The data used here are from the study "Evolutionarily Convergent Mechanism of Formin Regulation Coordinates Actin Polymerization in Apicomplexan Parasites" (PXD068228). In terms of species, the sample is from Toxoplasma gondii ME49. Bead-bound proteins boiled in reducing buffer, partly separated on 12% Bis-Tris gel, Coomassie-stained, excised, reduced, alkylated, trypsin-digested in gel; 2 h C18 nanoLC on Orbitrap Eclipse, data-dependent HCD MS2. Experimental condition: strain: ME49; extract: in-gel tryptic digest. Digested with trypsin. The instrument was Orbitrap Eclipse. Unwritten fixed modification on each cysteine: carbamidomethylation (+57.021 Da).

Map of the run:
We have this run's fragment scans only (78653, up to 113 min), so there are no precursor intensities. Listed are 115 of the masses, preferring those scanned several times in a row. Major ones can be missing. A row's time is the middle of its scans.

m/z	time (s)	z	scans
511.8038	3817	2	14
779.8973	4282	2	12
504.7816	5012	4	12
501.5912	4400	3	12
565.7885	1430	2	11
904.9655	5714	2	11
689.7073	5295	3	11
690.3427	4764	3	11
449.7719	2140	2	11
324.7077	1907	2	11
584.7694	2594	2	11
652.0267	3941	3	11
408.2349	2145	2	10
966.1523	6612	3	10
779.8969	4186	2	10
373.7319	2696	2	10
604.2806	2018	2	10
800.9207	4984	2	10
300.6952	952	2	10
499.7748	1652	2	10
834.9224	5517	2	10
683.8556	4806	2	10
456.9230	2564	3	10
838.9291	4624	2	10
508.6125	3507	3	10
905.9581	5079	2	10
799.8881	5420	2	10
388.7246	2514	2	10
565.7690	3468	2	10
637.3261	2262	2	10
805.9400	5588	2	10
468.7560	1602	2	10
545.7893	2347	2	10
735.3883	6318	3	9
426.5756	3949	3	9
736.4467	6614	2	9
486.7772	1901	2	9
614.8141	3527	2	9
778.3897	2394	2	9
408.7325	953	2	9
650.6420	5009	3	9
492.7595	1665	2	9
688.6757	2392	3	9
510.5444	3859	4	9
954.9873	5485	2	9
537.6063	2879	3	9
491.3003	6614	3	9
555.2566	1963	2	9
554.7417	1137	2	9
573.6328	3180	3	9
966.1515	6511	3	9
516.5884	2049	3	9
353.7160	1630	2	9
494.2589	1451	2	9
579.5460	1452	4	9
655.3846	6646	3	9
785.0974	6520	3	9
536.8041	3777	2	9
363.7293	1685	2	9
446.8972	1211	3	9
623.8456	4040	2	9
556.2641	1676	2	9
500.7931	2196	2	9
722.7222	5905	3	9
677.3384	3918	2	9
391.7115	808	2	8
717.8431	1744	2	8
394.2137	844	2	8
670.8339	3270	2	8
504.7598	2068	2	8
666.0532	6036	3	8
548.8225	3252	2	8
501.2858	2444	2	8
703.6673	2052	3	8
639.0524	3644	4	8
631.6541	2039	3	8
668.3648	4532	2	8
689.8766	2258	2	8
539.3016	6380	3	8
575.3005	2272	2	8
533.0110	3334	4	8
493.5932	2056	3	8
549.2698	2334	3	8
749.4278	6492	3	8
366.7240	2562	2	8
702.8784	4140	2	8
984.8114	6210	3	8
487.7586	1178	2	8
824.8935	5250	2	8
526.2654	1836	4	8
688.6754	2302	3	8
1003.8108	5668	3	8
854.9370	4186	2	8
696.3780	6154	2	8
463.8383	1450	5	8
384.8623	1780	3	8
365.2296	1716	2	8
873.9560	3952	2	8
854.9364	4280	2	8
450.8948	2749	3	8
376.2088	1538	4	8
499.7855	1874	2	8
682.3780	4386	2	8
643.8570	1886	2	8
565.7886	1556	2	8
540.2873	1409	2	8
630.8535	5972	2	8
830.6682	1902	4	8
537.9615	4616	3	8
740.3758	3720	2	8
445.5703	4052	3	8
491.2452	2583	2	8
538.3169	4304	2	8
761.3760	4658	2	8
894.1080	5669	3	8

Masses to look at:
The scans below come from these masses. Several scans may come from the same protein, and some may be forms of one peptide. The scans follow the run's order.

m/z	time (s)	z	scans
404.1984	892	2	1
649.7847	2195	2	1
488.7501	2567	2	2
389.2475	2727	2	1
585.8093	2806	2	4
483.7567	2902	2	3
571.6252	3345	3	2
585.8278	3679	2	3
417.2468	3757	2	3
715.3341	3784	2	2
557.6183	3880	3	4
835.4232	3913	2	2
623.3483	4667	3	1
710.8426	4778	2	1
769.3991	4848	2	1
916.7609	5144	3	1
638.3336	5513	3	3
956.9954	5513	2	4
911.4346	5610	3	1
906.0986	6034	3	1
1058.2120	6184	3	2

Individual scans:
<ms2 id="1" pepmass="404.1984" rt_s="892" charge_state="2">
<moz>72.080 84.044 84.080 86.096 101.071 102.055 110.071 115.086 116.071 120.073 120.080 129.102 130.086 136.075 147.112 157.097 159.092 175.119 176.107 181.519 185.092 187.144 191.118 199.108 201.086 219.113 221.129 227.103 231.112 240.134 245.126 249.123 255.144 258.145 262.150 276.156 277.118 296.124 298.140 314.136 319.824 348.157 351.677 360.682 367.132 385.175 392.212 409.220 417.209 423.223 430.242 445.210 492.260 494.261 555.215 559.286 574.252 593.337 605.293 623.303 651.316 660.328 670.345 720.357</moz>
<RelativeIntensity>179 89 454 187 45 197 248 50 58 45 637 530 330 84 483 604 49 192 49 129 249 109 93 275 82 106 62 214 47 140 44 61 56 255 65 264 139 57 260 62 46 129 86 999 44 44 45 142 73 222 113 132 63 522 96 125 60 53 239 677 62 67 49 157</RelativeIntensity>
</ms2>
Assignments:
360.682	y6^2+
623.303	y5
120.080	imm. F
157.097	a2
129.102	y1-18
494.261	y4
147.112	y1
84.080	imm. K-17
130.086	y1-17
199.108	internal PE-28
276.156	y2
298.140	internal PEA
258.145	y2-18
185.092	b2
605.293	y5-18
423.223	y3
227.103	internal PE
102.055	imm. E
720.357	y6
277.118	internal FE
445.210	internal PEAF
348.157	internal EAF
219.113	internal AF
191.118	internal AF-28
84.044	imm. E-18
351.677	y6-18^2+
201.086	internal EA
314.136	b3
249.123	internal FE-28
574.252	internal PEAFE
296.124	b3-18
385.175	b4
Best match: SPEAFEK, near certain, 99%
Protein: aconitate hydratase (TGME49_226730, A0A125YJV5)

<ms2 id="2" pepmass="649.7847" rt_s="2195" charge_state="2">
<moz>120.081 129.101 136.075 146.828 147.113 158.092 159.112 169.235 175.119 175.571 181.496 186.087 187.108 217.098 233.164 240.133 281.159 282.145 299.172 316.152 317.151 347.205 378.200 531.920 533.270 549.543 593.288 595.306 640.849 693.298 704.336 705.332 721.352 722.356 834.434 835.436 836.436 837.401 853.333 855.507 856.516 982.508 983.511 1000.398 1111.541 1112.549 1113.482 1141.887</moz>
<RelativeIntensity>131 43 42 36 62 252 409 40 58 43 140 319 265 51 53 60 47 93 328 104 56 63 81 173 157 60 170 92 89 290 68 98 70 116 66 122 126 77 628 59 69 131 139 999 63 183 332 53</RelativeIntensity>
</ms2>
Assignments:
1000.398	y8
853.333	y7
1113.482	y9
299.172	b3
186.087	b2
693.298	y6
158.092	a2
533.270	y5
120.081	imm. F
282.145	b3-17
347.205	y3
175.119	y1
281.159	b3-18
Best match: NALFCCGETAR, near certain, 99%
Protein: Regulator of chromosome condensation (RCC1) repeat-containing protein (TGME49_310290, S8ES19)
Likely also present: SVEFLQSQSGSK [z=2] - y1 147.113, b2 187.108, b3 316.152, y4 378.200, y6 593.288, y7 721.352, y8 834.434

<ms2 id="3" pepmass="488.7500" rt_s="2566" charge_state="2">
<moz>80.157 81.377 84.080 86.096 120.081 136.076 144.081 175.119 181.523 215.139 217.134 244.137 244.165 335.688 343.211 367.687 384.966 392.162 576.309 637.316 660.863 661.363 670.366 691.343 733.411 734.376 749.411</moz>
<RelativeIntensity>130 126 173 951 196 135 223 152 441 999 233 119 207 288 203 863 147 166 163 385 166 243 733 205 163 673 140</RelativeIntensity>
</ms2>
Assignments:
215.139	a2
86.096	imm. L/I
367.687	y6^2+
670.366	y6-64
734.376	y6
637.316	y5
335.688	y6-64^2+
343.211	y3
120.081	imm. F
175.119	y1
Best match: EIPFM[Oxidation]PAR, near certain, 98%
Protein: aconitate hydratase (TGME49_226730, A0A125YJV5)

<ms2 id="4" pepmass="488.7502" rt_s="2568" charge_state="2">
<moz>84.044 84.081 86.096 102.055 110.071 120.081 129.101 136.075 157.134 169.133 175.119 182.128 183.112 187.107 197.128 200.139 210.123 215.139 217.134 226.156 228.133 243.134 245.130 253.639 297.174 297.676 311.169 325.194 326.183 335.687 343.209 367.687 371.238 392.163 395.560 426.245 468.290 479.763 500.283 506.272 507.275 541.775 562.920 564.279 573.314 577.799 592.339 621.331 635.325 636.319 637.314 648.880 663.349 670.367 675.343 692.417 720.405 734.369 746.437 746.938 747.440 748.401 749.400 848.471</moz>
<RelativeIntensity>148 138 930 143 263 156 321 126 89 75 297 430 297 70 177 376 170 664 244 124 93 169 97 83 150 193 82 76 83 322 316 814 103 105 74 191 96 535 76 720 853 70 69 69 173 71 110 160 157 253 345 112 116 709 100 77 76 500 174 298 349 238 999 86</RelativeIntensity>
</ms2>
The same precursor as scan 3 and at about the same time. The peaks in common include that scan's y1, y3, y5, y6 and y6^2+.
Assignments:
86.096	imm. L/I
367.687	y6^2+
670.367	y6-64
215.139	a2
734.369	y6
637.314	y5
335.687	y6-64^2+
343.209	y3
175.119	y1
426.245	y4-64
573.314	y5-64
243.134	b2
120.081	imm. F
84.044	imm. E-18
102.055	a1
392.163	internal PFM[Oxidation]
326.183	y3-17
Best match: EIPFM[Oxidation]PAR, near certain, 98%
Protein: aconitate hydratase (TGME49_226730, A0A125YJV5)

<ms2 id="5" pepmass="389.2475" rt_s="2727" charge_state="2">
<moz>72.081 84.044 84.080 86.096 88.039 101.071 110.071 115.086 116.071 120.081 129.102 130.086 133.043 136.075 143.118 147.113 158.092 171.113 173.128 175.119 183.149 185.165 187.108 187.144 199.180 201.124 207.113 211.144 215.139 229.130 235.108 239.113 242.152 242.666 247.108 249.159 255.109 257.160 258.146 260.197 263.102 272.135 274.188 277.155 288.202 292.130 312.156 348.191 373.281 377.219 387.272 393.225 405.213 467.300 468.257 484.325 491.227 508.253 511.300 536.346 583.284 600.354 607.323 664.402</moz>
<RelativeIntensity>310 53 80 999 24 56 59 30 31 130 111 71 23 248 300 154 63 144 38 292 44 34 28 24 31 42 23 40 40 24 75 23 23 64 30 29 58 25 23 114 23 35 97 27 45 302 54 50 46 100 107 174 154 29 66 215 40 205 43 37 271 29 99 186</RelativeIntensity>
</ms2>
Assignments:
86.096	imm. L/I
292.130	internal GAY
143.118	a2
136.075	imm. Y
664.402	y6
147.113	y1
405.213	b4
171.113	b2
260.197	y2
129.102	y1-18
377.219	a4
84.080	imm. K-17
130.086	y1-17
348.191	internal AYL
373.281	y3
536.346	y4
242.152	b3
Best match: LGAYLIK, near certain, 99%
Protein: PHD-finger domain-containing protein (TGME49_291000, S8G8J4)

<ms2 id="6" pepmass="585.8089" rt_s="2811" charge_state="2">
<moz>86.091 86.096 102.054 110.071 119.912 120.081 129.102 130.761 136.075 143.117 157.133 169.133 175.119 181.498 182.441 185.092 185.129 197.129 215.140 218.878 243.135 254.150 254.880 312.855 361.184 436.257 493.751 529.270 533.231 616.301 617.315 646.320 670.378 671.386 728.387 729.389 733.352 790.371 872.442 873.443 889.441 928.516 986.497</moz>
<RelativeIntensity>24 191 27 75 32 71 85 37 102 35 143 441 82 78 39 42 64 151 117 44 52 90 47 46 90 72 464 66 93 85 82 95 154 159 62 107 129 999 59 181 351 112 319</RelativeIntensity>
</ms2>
Assignments:
790.371	y8
493.751	y10^2+
169.133	internal PV-28
889.441	y9
986.497	y10
86.096	imm. L/I
197.129	internal PV
157.133	a2
733.352	y7
646.320	y6
533.231	y5
361.184	y3
254.150	internal PVG
175.119	y1
185.129	b2
102.054	imm. E
Best match: ALPVGSLGDEGR, near certain, 99%
Protein: PHD-finger domain-containing protein (TGME49_291000, S8G8J4)

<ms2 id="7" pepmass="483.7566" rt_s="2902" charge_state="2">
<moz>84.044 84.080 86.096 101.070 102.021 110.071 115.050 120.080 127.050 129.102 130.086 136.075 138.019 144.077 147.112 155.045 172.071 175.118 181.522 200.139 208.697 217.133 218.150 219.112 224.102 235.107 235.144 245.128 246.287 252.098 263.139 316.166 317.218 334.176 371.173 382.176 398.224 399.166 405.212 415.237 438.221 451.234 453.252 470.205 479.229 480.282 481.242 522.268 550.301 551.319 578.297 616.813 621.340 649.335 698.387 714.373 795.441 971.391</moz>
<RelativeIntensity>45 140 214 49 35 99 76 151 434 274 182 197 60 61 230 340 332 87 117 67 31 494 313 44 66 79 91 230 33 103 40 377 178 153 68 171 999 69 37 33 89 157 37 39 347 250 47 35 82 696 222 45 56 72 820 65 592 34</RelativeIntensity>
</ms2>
Assignments:
398.224	y7^2+
698.387	y6
551.319	y5
795.441	y7
217.133	internal PF-28
316.166	internal PFA
479.229	internal PFAY
155.045	b2-17
172.071	b2
218.150	y2
129.102	y1-18
480.282	y4
147.112	y1
245.128	internal PF
578.297	internal PFAYV
136.075	imm. Y
130.086	y1-17
317.218	y3
382.176	internal FAY
334.176	internal AYV
120.080	imm. F
84.080	imm. K-17
252.098	b3-17
235.144	internal YV-28
235.107	internal AY
649.335	internal PFAYVA
399.166	b4-17
200.139	y2-18
144.077	a2
481.242	internal FAYV
219.112	internal FA
263.139	internal YV
470.205	b5-17
405.212	internal AYVA
Best match: GNPFAYVAK, near certain, 99%
Protein: aconitate hydratase (TGME49_226730, A0A125YJV5)

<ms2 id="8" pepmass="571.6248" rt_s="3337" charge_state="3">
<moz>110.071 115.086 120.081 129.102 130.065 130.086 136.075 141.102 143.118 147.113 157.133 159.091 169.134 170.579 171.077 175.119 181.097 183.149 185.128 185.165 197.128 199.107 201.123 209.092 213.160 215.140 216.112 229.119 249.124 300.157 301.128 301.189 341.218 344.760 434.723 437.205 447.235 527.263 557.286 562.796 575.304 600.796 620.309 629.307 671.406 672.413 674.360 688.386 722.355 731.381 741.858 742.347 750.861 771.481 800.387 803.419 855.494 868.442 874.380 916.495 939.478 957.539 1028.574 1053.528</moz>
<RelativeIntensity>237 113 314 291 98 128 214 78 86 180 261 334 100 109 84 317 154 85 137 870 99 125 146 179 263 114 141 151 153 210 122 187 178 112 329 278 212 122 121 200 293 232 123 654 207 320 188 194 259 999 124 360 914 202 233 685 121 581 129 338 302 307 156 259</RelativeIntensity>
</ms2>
Assignments:
731.381	y8
750.861	y15^2+
185.165	a2
629.307	y13^2+
868.442	y9
742.347	y15-17^2+
159.091	imm. W
434.723	y9^2+
175.119	y1
120.081	imm. F
939.478	y10
213.160	b2
1053.528	y11
722.355	y14^2+
110.071	imm. H
800.387	y16^2+
600.796	y12^2+
447.235	y5
674.360	y7
741.858	y15-18^2+
620.309	y13-18^2+
301.128	internal GWG
527.263	y11^2+
Best match: LVGWGFNAHGQVGTGGR, near certain, 99%
Protein: Regulator of chromosome condensation (RCC1) repeat-containing protein (TGME49_310290, S8ES19)

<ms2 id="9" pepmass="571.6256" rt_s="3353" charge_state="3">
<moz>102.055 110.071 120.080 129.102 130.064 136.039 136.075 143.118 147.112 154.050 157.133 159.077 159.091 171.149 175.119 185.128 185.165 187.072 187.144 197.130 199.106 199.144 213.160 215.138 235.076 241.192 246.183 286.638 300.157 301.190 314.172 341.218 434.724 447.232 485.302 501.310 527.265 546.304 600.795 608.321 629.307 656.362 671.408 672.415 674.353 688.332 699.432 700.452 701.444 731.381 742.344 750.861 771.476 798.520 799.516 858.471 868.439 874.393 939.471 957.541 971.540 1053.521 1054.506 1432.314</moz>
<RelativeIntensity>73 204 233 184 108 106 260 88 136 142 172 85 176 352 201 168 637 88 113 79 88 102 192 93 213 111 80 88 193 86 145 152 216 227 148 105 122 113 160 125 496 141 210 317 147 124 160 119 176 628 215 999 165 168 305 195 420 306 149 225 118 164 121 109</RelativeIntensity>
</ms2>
Same precursor as scan 8 and at about the same time. Shared peaks include that scan's y9, y9^2+, y10, y11, y11^2+, y12^2+, y13^2+ and y15^2+.
Assignments:
750.861	y15^2+
185.165	a2
731.381	y8
629.307	y13^2+
868.439	y9
120.080	imm. F
447.232	y5
434.724	y9^2+
742.344	y15-17^2+
110.071	imm. H
175.119	y1
213.160	b2
159.091	imm. W
1053.521	y11
600.795	y12^2+
939.471	y10
674.353	y7
527.265	y11^2+
546.304	y6
159.077	internal GT
Best match: LVGWGFNAHGQVGTGGR, near certain, 99%
Protein: Regulator of chromosome condensation (RCC1) repeat-containing protein (TGME49_310290, S8ES19)

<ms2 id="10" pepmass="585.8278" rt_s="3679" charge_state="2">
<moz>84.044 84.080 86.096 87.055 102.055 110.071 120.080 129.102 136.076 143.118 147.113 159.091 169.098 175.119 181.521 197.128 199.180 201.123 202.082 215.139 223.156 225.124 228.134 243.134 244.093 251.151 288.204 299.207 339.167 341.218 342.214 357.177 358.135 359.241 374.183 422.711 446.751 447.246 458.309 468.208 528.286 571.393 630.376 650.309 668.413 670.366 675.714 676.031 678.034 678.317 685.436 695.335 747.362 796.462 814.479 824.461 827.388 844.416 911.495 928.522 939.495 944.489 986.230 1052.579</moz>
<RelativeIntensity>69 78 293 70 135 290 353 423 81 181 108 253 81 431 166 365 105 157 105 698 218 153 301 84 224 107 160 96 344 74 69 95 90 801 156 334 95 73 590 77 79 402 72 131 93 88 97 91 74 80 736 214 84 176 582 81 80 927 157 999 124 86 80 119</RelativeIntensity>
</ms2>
Assignments:
928.522	y8
359.241	y3
685.436	y6
215.139	a2
458.309	y4
814.479	y7
175.119	y1
571.393	y5
339.167	b3-18
228.134	internal LN
86.096	imm. L/I
244.093	internal NE
695.335	b6-18
796.462	y7-18
288.204	y2
911.495	y8-17
225.124	b2-18
102.055	a1
357.177	b3
668.413	y6-17
358.135	internal NEN
243.134	b2
468.208	b4-18
87.055	imm. N
342.214	y3-17
84.044	imm. E-18
Best match: ELNENLVALR, near certain, 99%
Protein: PHD-finger domain-containing protein (TGME49_291000, S8G8J4)

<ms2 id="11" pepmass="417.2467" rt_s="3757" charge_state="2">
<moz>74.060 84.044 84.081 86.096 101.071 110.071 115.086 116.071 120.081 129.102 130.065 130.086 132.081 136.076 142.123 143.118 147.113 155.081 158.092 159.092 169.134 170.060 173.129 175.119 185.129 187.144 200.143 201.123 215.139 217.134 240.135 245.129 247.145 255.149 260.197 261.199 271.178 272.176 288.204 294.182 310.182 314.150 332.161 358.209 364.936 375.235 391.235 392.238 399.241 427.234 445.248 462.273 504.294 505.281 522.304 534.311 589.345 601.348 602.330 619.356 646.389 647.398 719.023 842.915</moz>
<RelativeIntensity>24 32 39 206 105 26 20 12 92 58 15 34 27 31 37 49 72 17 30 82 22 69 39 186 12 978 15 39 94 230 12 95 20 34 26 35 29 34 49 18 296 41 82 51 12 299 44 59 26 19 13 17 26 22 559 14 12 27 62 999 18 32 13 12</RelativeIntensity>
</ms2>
Assignments:
619.356	y5
187.144	a2
522.304	y4
375.235	y3
310.182	y5^2+
217.134	internal PF-28
86.096	imm. L/I
175.119	y1
245.129	internal PF
215.139	b2
120.081	imm. F
332.161	internal PFS
602.330	y5-17
358.209	y3-17
288.204	y2
314.150	internal PFS-18
201.123	internal SI
173.129	internal SI-28
158.092	y1-17
271.178	y2-17
601.348	y5-18
504.294	y4-18
74.060	a1
505.281	y4-17
294.182	b3-18
445.248	internal LPFS
Best match: TLPFSIR, toss-up, 50%; alternatively TLPFSLR, toss-up, 50%
The I/L forms fit the peaks equally well.
Protein: aconitate hydratase (TGME49_226730, A0A125YJV5)

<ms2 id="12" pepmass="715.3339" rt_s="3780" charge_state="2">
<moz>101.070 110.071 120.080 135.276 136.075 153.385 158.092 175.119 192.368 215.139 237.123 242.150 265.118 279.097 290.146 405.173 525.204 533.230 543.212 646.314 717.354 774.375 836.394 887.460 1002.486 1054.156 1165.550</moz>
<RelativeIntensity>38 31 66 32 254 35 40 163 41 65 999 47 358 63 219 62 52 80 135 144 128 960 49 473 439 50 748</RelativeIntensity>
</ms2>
Assignments:
237.123	a2
774.375	y7
1165.550	y10
887.460	y8
1002.486	y9
265.118	b2
136.075	imm. Y
290.146	y2
175.119	y1
646.314	y5
543.212	b4
717.354	y6
533.230	y4
279.097	internal YD
405.173	y3
242.150	internal LQ
158.092	y1-17
101.070	imm. Q
Best match: TYYDIGALQDDR, near certain, 99%
Protein: aconitate hydratase (TGME49_226730, A0A125YJV5)

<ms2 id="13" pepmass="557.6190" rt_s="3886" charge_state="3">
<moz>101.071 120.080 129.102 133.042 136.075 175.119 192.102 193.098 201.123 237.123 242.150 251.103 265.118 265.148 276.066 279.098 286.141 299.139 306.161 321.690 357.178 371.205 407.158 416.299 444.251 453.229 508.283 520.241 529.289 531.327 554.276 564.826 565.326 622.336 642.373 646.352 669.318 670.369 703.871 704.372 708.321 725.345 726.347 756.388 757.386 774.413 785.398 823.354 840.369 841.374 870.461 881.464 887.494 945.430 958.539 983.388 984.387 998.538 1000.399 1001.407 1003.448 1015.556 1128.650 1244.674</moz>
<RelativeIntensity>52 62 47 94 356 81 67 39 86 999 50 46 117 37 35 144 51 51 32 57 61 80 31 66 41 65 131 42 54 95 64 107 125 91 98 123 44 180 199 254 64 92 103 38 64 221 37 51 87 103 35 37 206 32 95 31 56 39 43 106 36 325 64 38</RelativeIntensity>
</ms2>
Compared with scan 12, this peptide measures about 241.18 Da heavier. The peaks in common include scan 12's b2. Shifted by that mass: that scan's y1 to 416.299 (y3 here), y2 to 531.327 (y4 here), y3 to 646.352 (y5 here), y4 to 774.413 (y6 here), y5 to 887.494 (y7 here).
Assignments:
237.123	a2
136.075	imm. Y
1015.556	y9
704.372	y12^2+ iso1
774.413	y6
887.494	y7
703.871	y12^2+
279.098	internal YD
508.283	y9^2+
565.326	y10^2+ iso1
646.352	y5
265.118	b2
564.826	y10^2+
531.327	y4
958.539	y8
622.336	y11^2+
416.299	y3
1128.650	y10
757.386	y6-17
357.178	internal LQD
101.071	imm. Q
286.141	internal DIG
242.150	internal LQ
129.102	y1-18
251.103	internal YD-28
444.251	y7^2+
998.538	y9-17
756.388	y6-18
785.398	y13^2+
870.461	y7-17
Best match: TYYDIGALQDDRLK, near certain, 99%
Protein: aconitate hydratase (TGME49_226730, A0A125YJV5)
Likely also present: VRDWICDGNTFMR [z=3] - y1 175.119, y2 306.161, b3 371.205, y3 453.229, y4 554.276, b5 670.369, y6 725.345, y7 840.369, b7 945.430, y8 1000.399

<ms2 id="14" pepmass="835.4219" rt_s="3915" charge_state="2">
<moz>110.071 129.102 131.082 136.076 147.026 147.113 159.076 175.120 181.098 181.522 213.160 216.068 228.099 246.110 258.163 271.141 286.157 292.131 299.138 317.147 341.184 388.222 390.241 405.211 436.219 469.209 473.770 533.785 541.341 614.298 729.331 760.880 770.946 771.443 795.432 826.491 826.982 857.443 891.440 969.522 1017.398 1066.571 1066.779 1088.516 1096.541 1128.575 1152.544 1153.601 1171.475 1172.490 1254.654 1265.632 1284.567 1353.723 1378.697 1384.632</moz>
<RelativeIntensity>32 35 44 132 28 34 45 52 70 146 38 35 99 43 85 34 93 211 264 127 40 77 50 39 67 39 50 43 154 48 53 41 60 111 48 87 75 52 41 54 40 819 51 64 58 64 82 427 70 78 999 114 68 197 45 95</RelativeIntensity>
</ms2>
Assignments:
1254.654	y12
1066.571	y10
1153.601	y11
299.138	b4-18
1353.723	y13
317.147	b4
228.099	b3-18
436.219	y4
969.522	y9
175.120	y1
795.432	y7
159.076	b2
131.082	a2
533.785	y10^2+
246.110	b3
213.160	internal LV
Best match: SASAVTSPSSFLVSSSR, near certain, 99%
Protein: Regulator of chromosome condensation (RCC1) repeat-containing protein (TGME49_310290, S8ES19)

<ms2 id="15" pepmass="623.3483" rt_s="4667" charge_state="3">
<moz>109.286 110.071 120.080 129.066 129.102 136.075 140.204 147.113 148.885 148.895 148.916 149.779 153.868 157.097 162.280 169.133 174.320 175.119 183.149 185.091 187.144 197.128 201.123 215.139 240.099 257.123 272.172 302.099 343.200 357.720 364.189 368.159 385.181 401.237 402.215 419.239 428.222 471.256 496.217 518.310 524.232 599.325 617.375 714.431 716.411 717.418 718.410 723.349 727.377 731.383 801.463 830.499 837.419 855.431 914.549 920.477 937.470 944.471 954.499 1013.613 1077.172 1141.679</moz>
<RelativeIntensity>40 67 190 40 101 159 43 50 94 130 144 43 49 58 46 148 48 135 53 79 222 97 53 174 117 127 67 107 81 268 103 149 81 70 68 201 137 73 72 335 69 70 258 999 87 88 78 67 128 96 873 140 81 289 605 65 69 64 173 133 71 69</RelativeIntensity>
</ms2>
Assignments:
714.431	y6
801.463	y7
914.549	y8
518.310	y4
855.431	b7
357.720	y6^2+
617.375	y5
187.144	a2
419.239	y3
120.080	imm. F
215.139	b2
954.499	b8
175.119	y1
1013.613	y9
727.377	b6
257.123	internal QQ
197.128	b2-18
385.181	internal QQQ
343.200	b3
837.419	b7-18
185.091	internal SP
471.256	b4
401.237	y7^2+
599.325	b5
1141.679	y10
937.470	b8-17
402.215	y3-17
272.172	y2
157.097	internal SP-28
201.123	internal LS
Best match: TLQQQQQVLSPVVFPR, very likely, 90%
Protein: Regulator of chromosome condensation (RCC1) repeat-containing protein (TGME49_310290, S8ES19)

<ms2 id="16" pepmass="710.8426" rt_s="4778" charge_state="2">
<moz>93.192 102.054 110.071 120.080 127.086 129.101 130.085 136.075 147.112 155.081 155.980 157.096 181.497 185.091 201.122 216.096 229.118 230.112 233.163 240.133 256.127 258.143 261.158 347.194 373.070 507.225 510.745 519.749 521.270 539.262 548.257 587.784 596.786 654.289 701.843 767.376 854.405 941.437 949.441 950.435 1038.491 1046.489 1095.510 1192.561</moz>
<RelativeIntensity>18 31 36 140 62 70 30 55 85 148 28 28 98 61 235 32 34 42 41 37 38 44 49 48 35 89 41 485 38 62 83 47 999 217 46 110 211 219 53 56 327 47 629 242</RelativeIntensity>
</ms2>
Assignments:
596.786	y11^2+
1095.510	y10
519.749	y9^2+
1038.491	y9
1192.561	y11
201.122	a2
941.437	y8
654.289	y5
854.405	y7
155.081	internal PG
120.080	imm. F
767.376	y6
507.225	y4
147.112	y1
548.257	y10^2+
129.101	y1-18
127.086	internal PG-28
185.091	internal PS
261.158	internal IF
347.194	y3
587.784	y11-18^2+
701.843	precursor-18^2+
258.143	y2-18
233.163	internal IF-28
510.745	y9-18^2+
229.118	b2
102.054	imm. E
130.085	y1-17
157.096	internal PS-28
Best match: DLPGPSSIFCAEK, near certain, 99%
Protein: Regulator of chromosome condensation (RCC1) repeat-containing protein (TGME49_310290, S8ES19)

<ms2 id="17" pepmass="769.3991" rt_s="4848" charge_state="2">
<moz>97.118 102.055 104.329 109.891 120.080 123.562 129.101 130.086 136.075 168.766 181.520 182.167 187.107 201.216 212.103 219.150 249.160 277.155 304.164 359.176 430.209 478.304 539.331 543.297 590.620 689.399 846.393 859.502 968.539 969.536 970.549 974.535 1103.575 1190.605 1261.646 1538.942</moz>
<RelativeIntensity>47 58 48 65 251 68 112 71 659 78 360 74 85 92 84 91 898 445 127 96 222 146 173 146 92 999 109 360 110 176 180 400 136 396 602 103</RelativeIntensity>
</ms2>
Assignments:
689.399	y6
249.160	a2
136.075	imm. Y
1261.646	y12
277.155	b2
974.535	y9
1190.605	y11
859.502	y8
120.080	imm. F
430.209	internal PNFA
478.304	y4
543.297	internal PNFAI
1103.575	y10
129.101	y1-18
212.103	internal PN
130.086	y1-17
102.055	imm. E
Best match: YLASEDGLPNFAIK, near certain, 99%
Protein: Regulator of chromosome condensation (RCC1) repeat-containing protein (TGME49_310290, S8ES19)

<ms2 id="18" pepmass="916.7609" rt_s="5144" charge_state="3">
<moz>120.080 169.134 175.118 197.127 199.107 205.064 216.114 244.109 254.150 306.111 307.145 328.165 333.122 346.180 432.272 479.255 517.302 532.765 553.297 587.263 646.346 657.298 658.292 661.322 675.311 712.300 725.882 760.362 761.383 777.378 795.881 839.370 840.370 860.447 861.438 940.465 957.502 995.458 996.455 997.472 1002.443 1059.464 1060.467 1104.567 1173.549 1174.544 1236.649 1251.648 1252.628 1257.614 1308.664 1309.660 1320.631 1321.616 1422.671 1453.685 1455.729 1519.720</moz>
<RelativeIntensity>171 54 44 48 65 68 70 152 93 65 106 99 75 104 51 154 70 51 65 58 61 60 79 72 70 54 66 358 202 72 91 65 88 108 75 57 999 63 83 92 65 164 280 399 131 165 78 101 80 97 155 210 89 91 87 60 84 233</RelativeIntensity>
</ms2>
Assignments:
957.502	y8
1104.567	y9
1309.660	y11 iso1
761.383	y6
120.080	imm. F
1308.664	y11
479.255	y8^2+
860.447	y7
1251.648	y10
254.150	b3-18
658.292	b7-17
333.122	internal ANM[Oxidation]
517.302	y4
675.311	b7
205.064	internal M[Oxidation]G
306.111	internal TM[Oxidation]G
646.346	y5
657.298	b7-18
940.465	y8-17
169.134	internal PV-28
197.127	internal PV
175.118	y1
Best match: ATVANM[Oxidation]APEYGATM[Oxidation]GFFPVDEQTLR, very likely, 90%
Protein: aconitate hydratase (TGME49_226730, A0A125YJV5)

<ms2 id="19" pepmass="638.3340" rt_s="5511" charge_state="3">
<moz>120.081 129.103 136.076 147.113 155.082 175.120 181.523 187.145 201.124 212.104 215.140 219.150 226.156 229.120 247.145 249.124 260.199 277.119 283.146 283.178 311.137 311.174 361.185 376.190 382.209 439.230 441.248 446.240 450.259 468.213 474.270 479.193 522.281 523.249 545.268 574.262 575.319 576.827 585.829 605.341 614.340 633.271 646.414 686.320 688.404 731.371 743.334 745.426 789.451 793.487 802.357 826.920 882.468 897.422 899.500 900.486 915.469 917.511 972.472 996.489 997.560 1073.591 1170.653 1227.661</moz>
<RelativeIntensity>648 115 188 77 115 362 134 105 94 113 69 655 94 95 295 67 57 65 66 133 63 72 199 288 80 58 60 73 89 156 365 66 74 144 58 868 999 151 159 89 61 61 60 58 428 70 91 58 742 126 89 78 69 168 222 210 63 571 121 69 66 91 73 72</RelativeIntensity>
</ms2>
Assignments:
575.319	y5
789.451	y7
219.150	a2
120.081	imm. F
917.511	y8
688.404	y6
474.270	y4
175.120	y1
247.145	b2
376.190	b3
899.500	y8-18
900.486	y8-17
361.185	y3
136.076	imm. Y
897.422	b8
585.829	y11^2+
576.827	y11-18^2+
523.249	b4
155.082	internal GP
212.104	internal GPG
187.145	internal TL-28
229.120	internal VE
201.124	internal VE-28
1073.591	y10
743.334	b6
605.341	y12-18^2+
450.259	y8-18^2+
382.209	internal PGVQ
1170.653	y11
311.174	internal GPGV
1227.661	y12
996.489	b9
215.140	internal TL
249.124	internal EF-28
277.119	internal EF
614.340	y12^2+
686.320	b5
Best match: FVEFYGPGVQTLTLADR, near certain, 99%
Protein: aconitate hydratase (TGME49_226730, A0A125YJV5)

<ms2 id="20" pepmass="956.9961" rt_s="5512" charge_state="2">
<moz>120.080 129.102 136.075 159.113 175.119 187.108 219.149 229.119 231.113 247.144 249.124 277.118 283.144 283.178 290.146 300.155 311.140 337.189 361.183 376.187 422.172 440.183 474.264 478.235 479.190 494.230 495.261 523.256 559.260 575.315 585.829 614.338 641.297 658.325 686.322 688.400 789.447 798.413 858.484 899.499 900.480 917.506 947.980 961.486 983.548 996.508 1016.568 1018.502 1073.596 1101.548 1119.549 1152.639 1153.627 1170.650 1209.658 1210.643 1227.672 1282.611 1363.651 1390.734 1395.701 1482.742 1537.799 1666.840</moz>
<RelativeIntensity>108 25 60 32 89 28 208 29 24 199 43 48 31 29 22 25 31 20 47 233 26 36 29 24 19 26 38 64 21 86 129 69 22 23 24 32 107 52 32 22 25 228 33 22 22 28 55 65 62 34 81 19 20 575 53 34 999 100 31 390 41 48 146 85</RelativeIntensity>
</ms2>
The same neutral mass as scan 19, at another charge and at about the same time. The peaks in common include scan 19's y6, y7, y8, y10, y11, y11^2+, y12 and y12^2+.
Assignments:
1227.672	y12
1170.650	y11
1390.734	y13
376.187	b3
917.506	y8
219.149	a2
247.144	b2
1537.799	y14
585.829	y11^2+
120.080	imm. F
789.447	y7
175.119	y1
575.315	y5
1666.840	y15
614.338	y12^2+
523.256	b4
1073.596	y10
136.075	imm. Y
1016.568	y9
1209.658	y12-18
277.118	internal EF
361.183	y3
249.124	internal EF-28
495.261	a4
440.183	internal EFY
1210.643	y12-17
947.980	precursor-18^2+
688.400	y6
283.144	internal FY-28
311.140	internal FY
229.119	internal VE
474.264	y4
422.172	internal EFY-18
900.480	y8-17
686.322	b5
658.325	a5
899.499	y8-18
290.146	y2
1153.627	y11-17
1152.639	y11-18
Best match: FVEFYGPGVQTLTLADR, near certain, 99%
Protein: aconitate hydratase (TGME49_226730, A0A125YJV5)
Likely also present: EGIMSLYTGYPTYYVR [z=2] - b3 300.155, y6 798.413, y8 1018.502, y9 1119.549, y10 1282.611, y11 1395.701

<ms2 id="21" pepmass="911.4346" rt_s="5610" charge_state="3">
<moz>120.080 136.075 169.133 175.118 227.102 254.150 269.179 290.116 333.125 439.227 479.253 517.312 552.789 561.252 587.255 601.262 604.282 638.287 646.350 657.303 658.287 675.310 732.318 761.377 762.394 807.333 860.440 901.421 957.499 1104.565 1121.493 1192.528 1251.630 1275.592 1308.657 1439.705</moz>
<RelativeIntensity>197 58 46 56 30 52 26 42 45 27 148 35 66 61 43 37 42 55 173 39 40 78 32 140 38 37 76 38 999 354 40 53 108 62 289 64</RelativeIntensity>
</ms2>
Relative to scan 18, this peptide measures about 15.98 Da lighter. The peaks in common include that scan's y5, y6, y7, y8, y8^2+, y9, y10 and y11.
Assignments:
957.499	y8
1104.565	y9
1308.657	y11
120.080	imm. F
646.350	y5
479.253	y8^2+
761.377	y6
1251.630	y10
675.310	b7
860.440	y7
552.789	y9^2+
1439.705	y12
136.075	imm. Y
175.118	y1
1192.528	b12
254.150	b3-18
333.125	internal ANM[Oxidation]
587.255	b6-17
290.116	internal TMG
604.282	b6
1121.493	b11
658.287	b7-17
657.303	b7-18
517.312	y4
227.102	internal PE
439.227	b5-18
Best match: ATVANM[Oxidation]APEYGATMGFFPVDEQTLR, very likely, 90%
Protein: aconitate hydratase (TGME49_226730, A0A125YJV5)

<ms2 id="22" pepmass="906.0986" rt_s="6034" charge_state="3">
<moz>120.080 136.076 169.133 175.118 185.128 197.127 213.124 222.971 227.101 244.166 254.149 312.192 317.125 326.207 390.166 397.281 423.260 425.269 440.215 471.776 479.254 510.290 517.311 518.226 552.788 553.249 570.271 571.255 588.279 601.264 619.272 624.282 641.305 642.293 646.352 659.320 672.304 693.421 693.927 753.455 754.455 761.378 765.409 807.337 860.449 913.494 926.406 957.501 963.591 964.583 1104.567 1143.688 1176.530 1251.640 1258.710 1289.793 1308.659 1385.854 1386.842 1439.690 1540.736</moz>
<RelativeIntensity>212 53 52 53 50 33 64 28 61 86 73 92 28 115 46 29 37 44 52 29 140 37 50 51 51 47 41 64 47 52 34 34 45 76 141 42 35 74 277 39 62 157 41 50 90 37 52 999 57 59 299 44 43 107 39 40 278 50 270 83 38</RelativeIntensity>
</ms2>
Compared with scan 21, this peptide measures about 16.01 Da lighter. The peaks in common include scan 21's y7, y8, y8^2+, y9, y9^2+, y10, y11 and y12. Shifted by that mass: scan 21's b6 to 588.279, b12 to 1176.530.
Assignments:
957.501	y8
1104.567	y9
1308.659	y11
120.080	imm. F
761.378	y6
646.352	y5
479.254	y8^2+
1251.640	y10
860.449	y7
244.166	a3
1439.690	y12
642.293	b7-17
254.149	b3-18
571.255	b6-17
227.101	internal PE
136.076	imm. Y
175.118	y1
169.133	internal PV-28
440.215	b5-17
552.788	y9^2+
518.226	internal PEYGA
517.311	y4
588.279	b6
390.166	internal PEY
641.305	b7-18
1176.530	b12
659.320	b7
570.271	b6-18
1540.736	y13
619.272	internal PEYGAT
197.127	internal PV
Best match: ATVANMAPEYGATMGFFPVDEQTLR, near certain, 99%
Protein: aconitate hydratase (TGME49_226730, A0A125YJV5)

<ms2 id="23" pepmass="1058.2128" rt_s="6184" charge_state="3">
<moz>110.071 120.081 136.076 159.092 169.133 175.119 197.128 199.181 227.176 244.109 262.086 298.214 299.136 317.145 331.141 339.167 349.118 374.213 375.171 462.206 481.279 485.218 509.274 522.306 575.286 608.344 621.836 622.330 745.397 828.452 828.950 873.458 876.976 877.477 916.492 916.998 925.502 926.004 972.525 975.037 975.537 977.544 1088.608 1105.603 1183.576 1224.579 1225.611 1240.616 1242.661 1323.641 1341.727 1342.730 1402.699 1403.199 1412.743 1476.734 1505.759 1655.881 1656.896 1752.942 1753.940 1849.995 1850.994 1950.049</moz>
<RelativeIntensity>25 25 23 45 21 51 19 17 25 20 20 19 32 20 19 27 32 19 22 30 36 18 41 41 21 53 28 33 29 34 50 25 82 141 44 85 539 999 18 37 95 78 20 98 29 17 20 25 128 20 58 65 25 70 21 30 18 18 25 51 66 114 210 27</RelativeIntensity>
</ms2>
Assignments:
926.004	y17^2+ iso1
925.502	y17^2+
1850.994	y17 iso1
877.477	y16^2+ iso1
1242.661	y10
1849.995	y17
1105.603	y9
916.998	y17-18^2+ iso1
876.976	y16^2+
977.544	y8
1753.940	y16 iso1
1342.730	y11 iso1
1341.727	y11
175.119	y1
1752.942	y16
828.950	y15^2+ iso1
159.092	imm. W
916.492	y17-18^2+
509.274	internal PPGSGI
522.306	y4
975.037	y18^2+
828.452	y15^2+
299.136	internal PGSG
349.118	internal SNM[Oxidation]
462.206	internal SNM[Oxidation]L
621.836	y10^2+
339.167	internal PPGS
1656.896	y15 iso1
110.071	imm. H
120.081	imm. F
227.176	internal LI
136.076	imm. Y
375.171	internal NM[Oxidation]L
1412.743	y26-18^2+
169.133	internal VP-28
244.109	b2
317.145	internal GSTA
262.086	internal NM[Oxidation]
1323.641	b12
197.128	internal VP
331.141	b3
374.213	internal M[Oxidation]LI
485.218	b5-18
1655.881	y15
1224.579	b11
199.181	internal LI-28
Best match: WGSTAFSNM[Oxidation]LIVPPGSGIVHQVNLEYLAR, very likely, 90%
Protein: aconitate hydratase (TGME49_226730, A0A125YJV5)

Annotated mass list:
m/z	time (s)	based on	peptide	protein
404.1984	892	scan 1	SPEAFEK	aconitate hydratase (A0A125YJV5)
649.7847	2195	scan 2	NALFCCGETAR	Regulator of chromosome condensation (RCC1) repeat-containing protein (S8ES19)
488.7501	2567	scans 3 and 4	EIPFM[Oxidation]PAR	aconitate hydratase (A0A125YJV5)
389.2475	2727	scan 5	LGAYLIK	PHD-finger domain-containing protein (S8G8J4)
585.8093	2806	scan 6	ALPVGSLGDEGR	PHD-finger domain-containing protein (S8G8J4)
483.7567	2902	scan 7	GNPFAYVAK	aconitate hydratase (A0A125YJV5)
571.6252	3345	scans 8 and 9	LVGWGFNAHGQVGTGGR	Regulator of chromosome condensation (RCC1) repeat-containing protein (S8ES19)
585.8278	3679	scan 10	ELNENLVALR	PHD-finger domain-containing protein (S8G8J4)
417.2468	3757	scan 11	TLPFSIR (I or L uncertain)	aconitate hydratase (A0A125YJV5)
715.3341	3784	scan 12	TYYDIGALQDDR	aconitate hydratase (A0A125YJV5)
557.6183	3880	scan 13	TYYDIGALQDDRLK	aconitate hydratase (A0A125YJV5)
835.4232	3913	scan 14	SASAVTSPSSFLVSSSR	Regulator of chromosome condensation (RCC1) repeat-containing protein (S8ES19)
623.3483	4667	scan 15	TLQQQQQVLSPVVFPR	Regulator of chromosome condensation (RCC1) repeat-containing protein (S8ES19)
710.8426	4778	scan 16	DLPGPSSIFCAEK	Regulator of chromosome condensation (RCC1) repeat-containing protein (S8ES19)
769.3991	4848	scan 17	YLASEDGLPNFAIK	Regulator of chromosome condensation (RCC1) repeat-containing protein (S8ES19)
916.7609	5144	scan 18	ATVANM[Oxidation]APEYGATM[Oxidation]GFFPVDEQTLR	aconitate hydratase (A0A125YJV5)
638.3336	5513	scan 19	FVEFYGPGVQTLTLADR	aconitate hydratase (A0A125YJV5)
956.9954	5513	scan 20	FVEFYGPGVQTLTLADR	aconitate hydratase (A0A125YJV5)
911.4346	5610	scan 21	ATVANM[Oxidation]APEYGATMGFFPVDEQTLR	aconitate hydratase (A0A125YJV5)
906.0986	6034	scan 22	ATVANMAPEYGATMGFFPVDEQTLR	aconitate hydratase (A0A125YJV5)
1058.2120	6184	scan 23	WGSTAFSNM[Oxidation]LIVPPGSGIVHQVNLEYLAR	aconitate hydratase (A0A125YJV5)

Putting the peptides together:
- Scans 1, 3, 4, 7, 11, 12, 13, 18, 19, 20, 21, 22 and 23: 9 peptides of aconitate hydratase (TGME49_226730, A0A125YJV5). These scans cover residues 159-167, 175-195, 230-237, 290-296, 314-342 and 436-477 of its 1055 residues.
- Scans 2, 8, 9, 14, 15, 16 and 17: 6 peptides of Regulator of chromosome condensation (RCC1) repeat-containing protein (TGME49_310290, S8ES19). These scans cover residues 598-608, 614-659, 676-692 and 734-747 of its 762 residues.
- Scans 5, 6 and 10: 3 peptides of PHD-finger domain-containing protein (TGME49_291000, S8G8J4). These scans cover residues 448-464 and 494-505 of its 527 residues.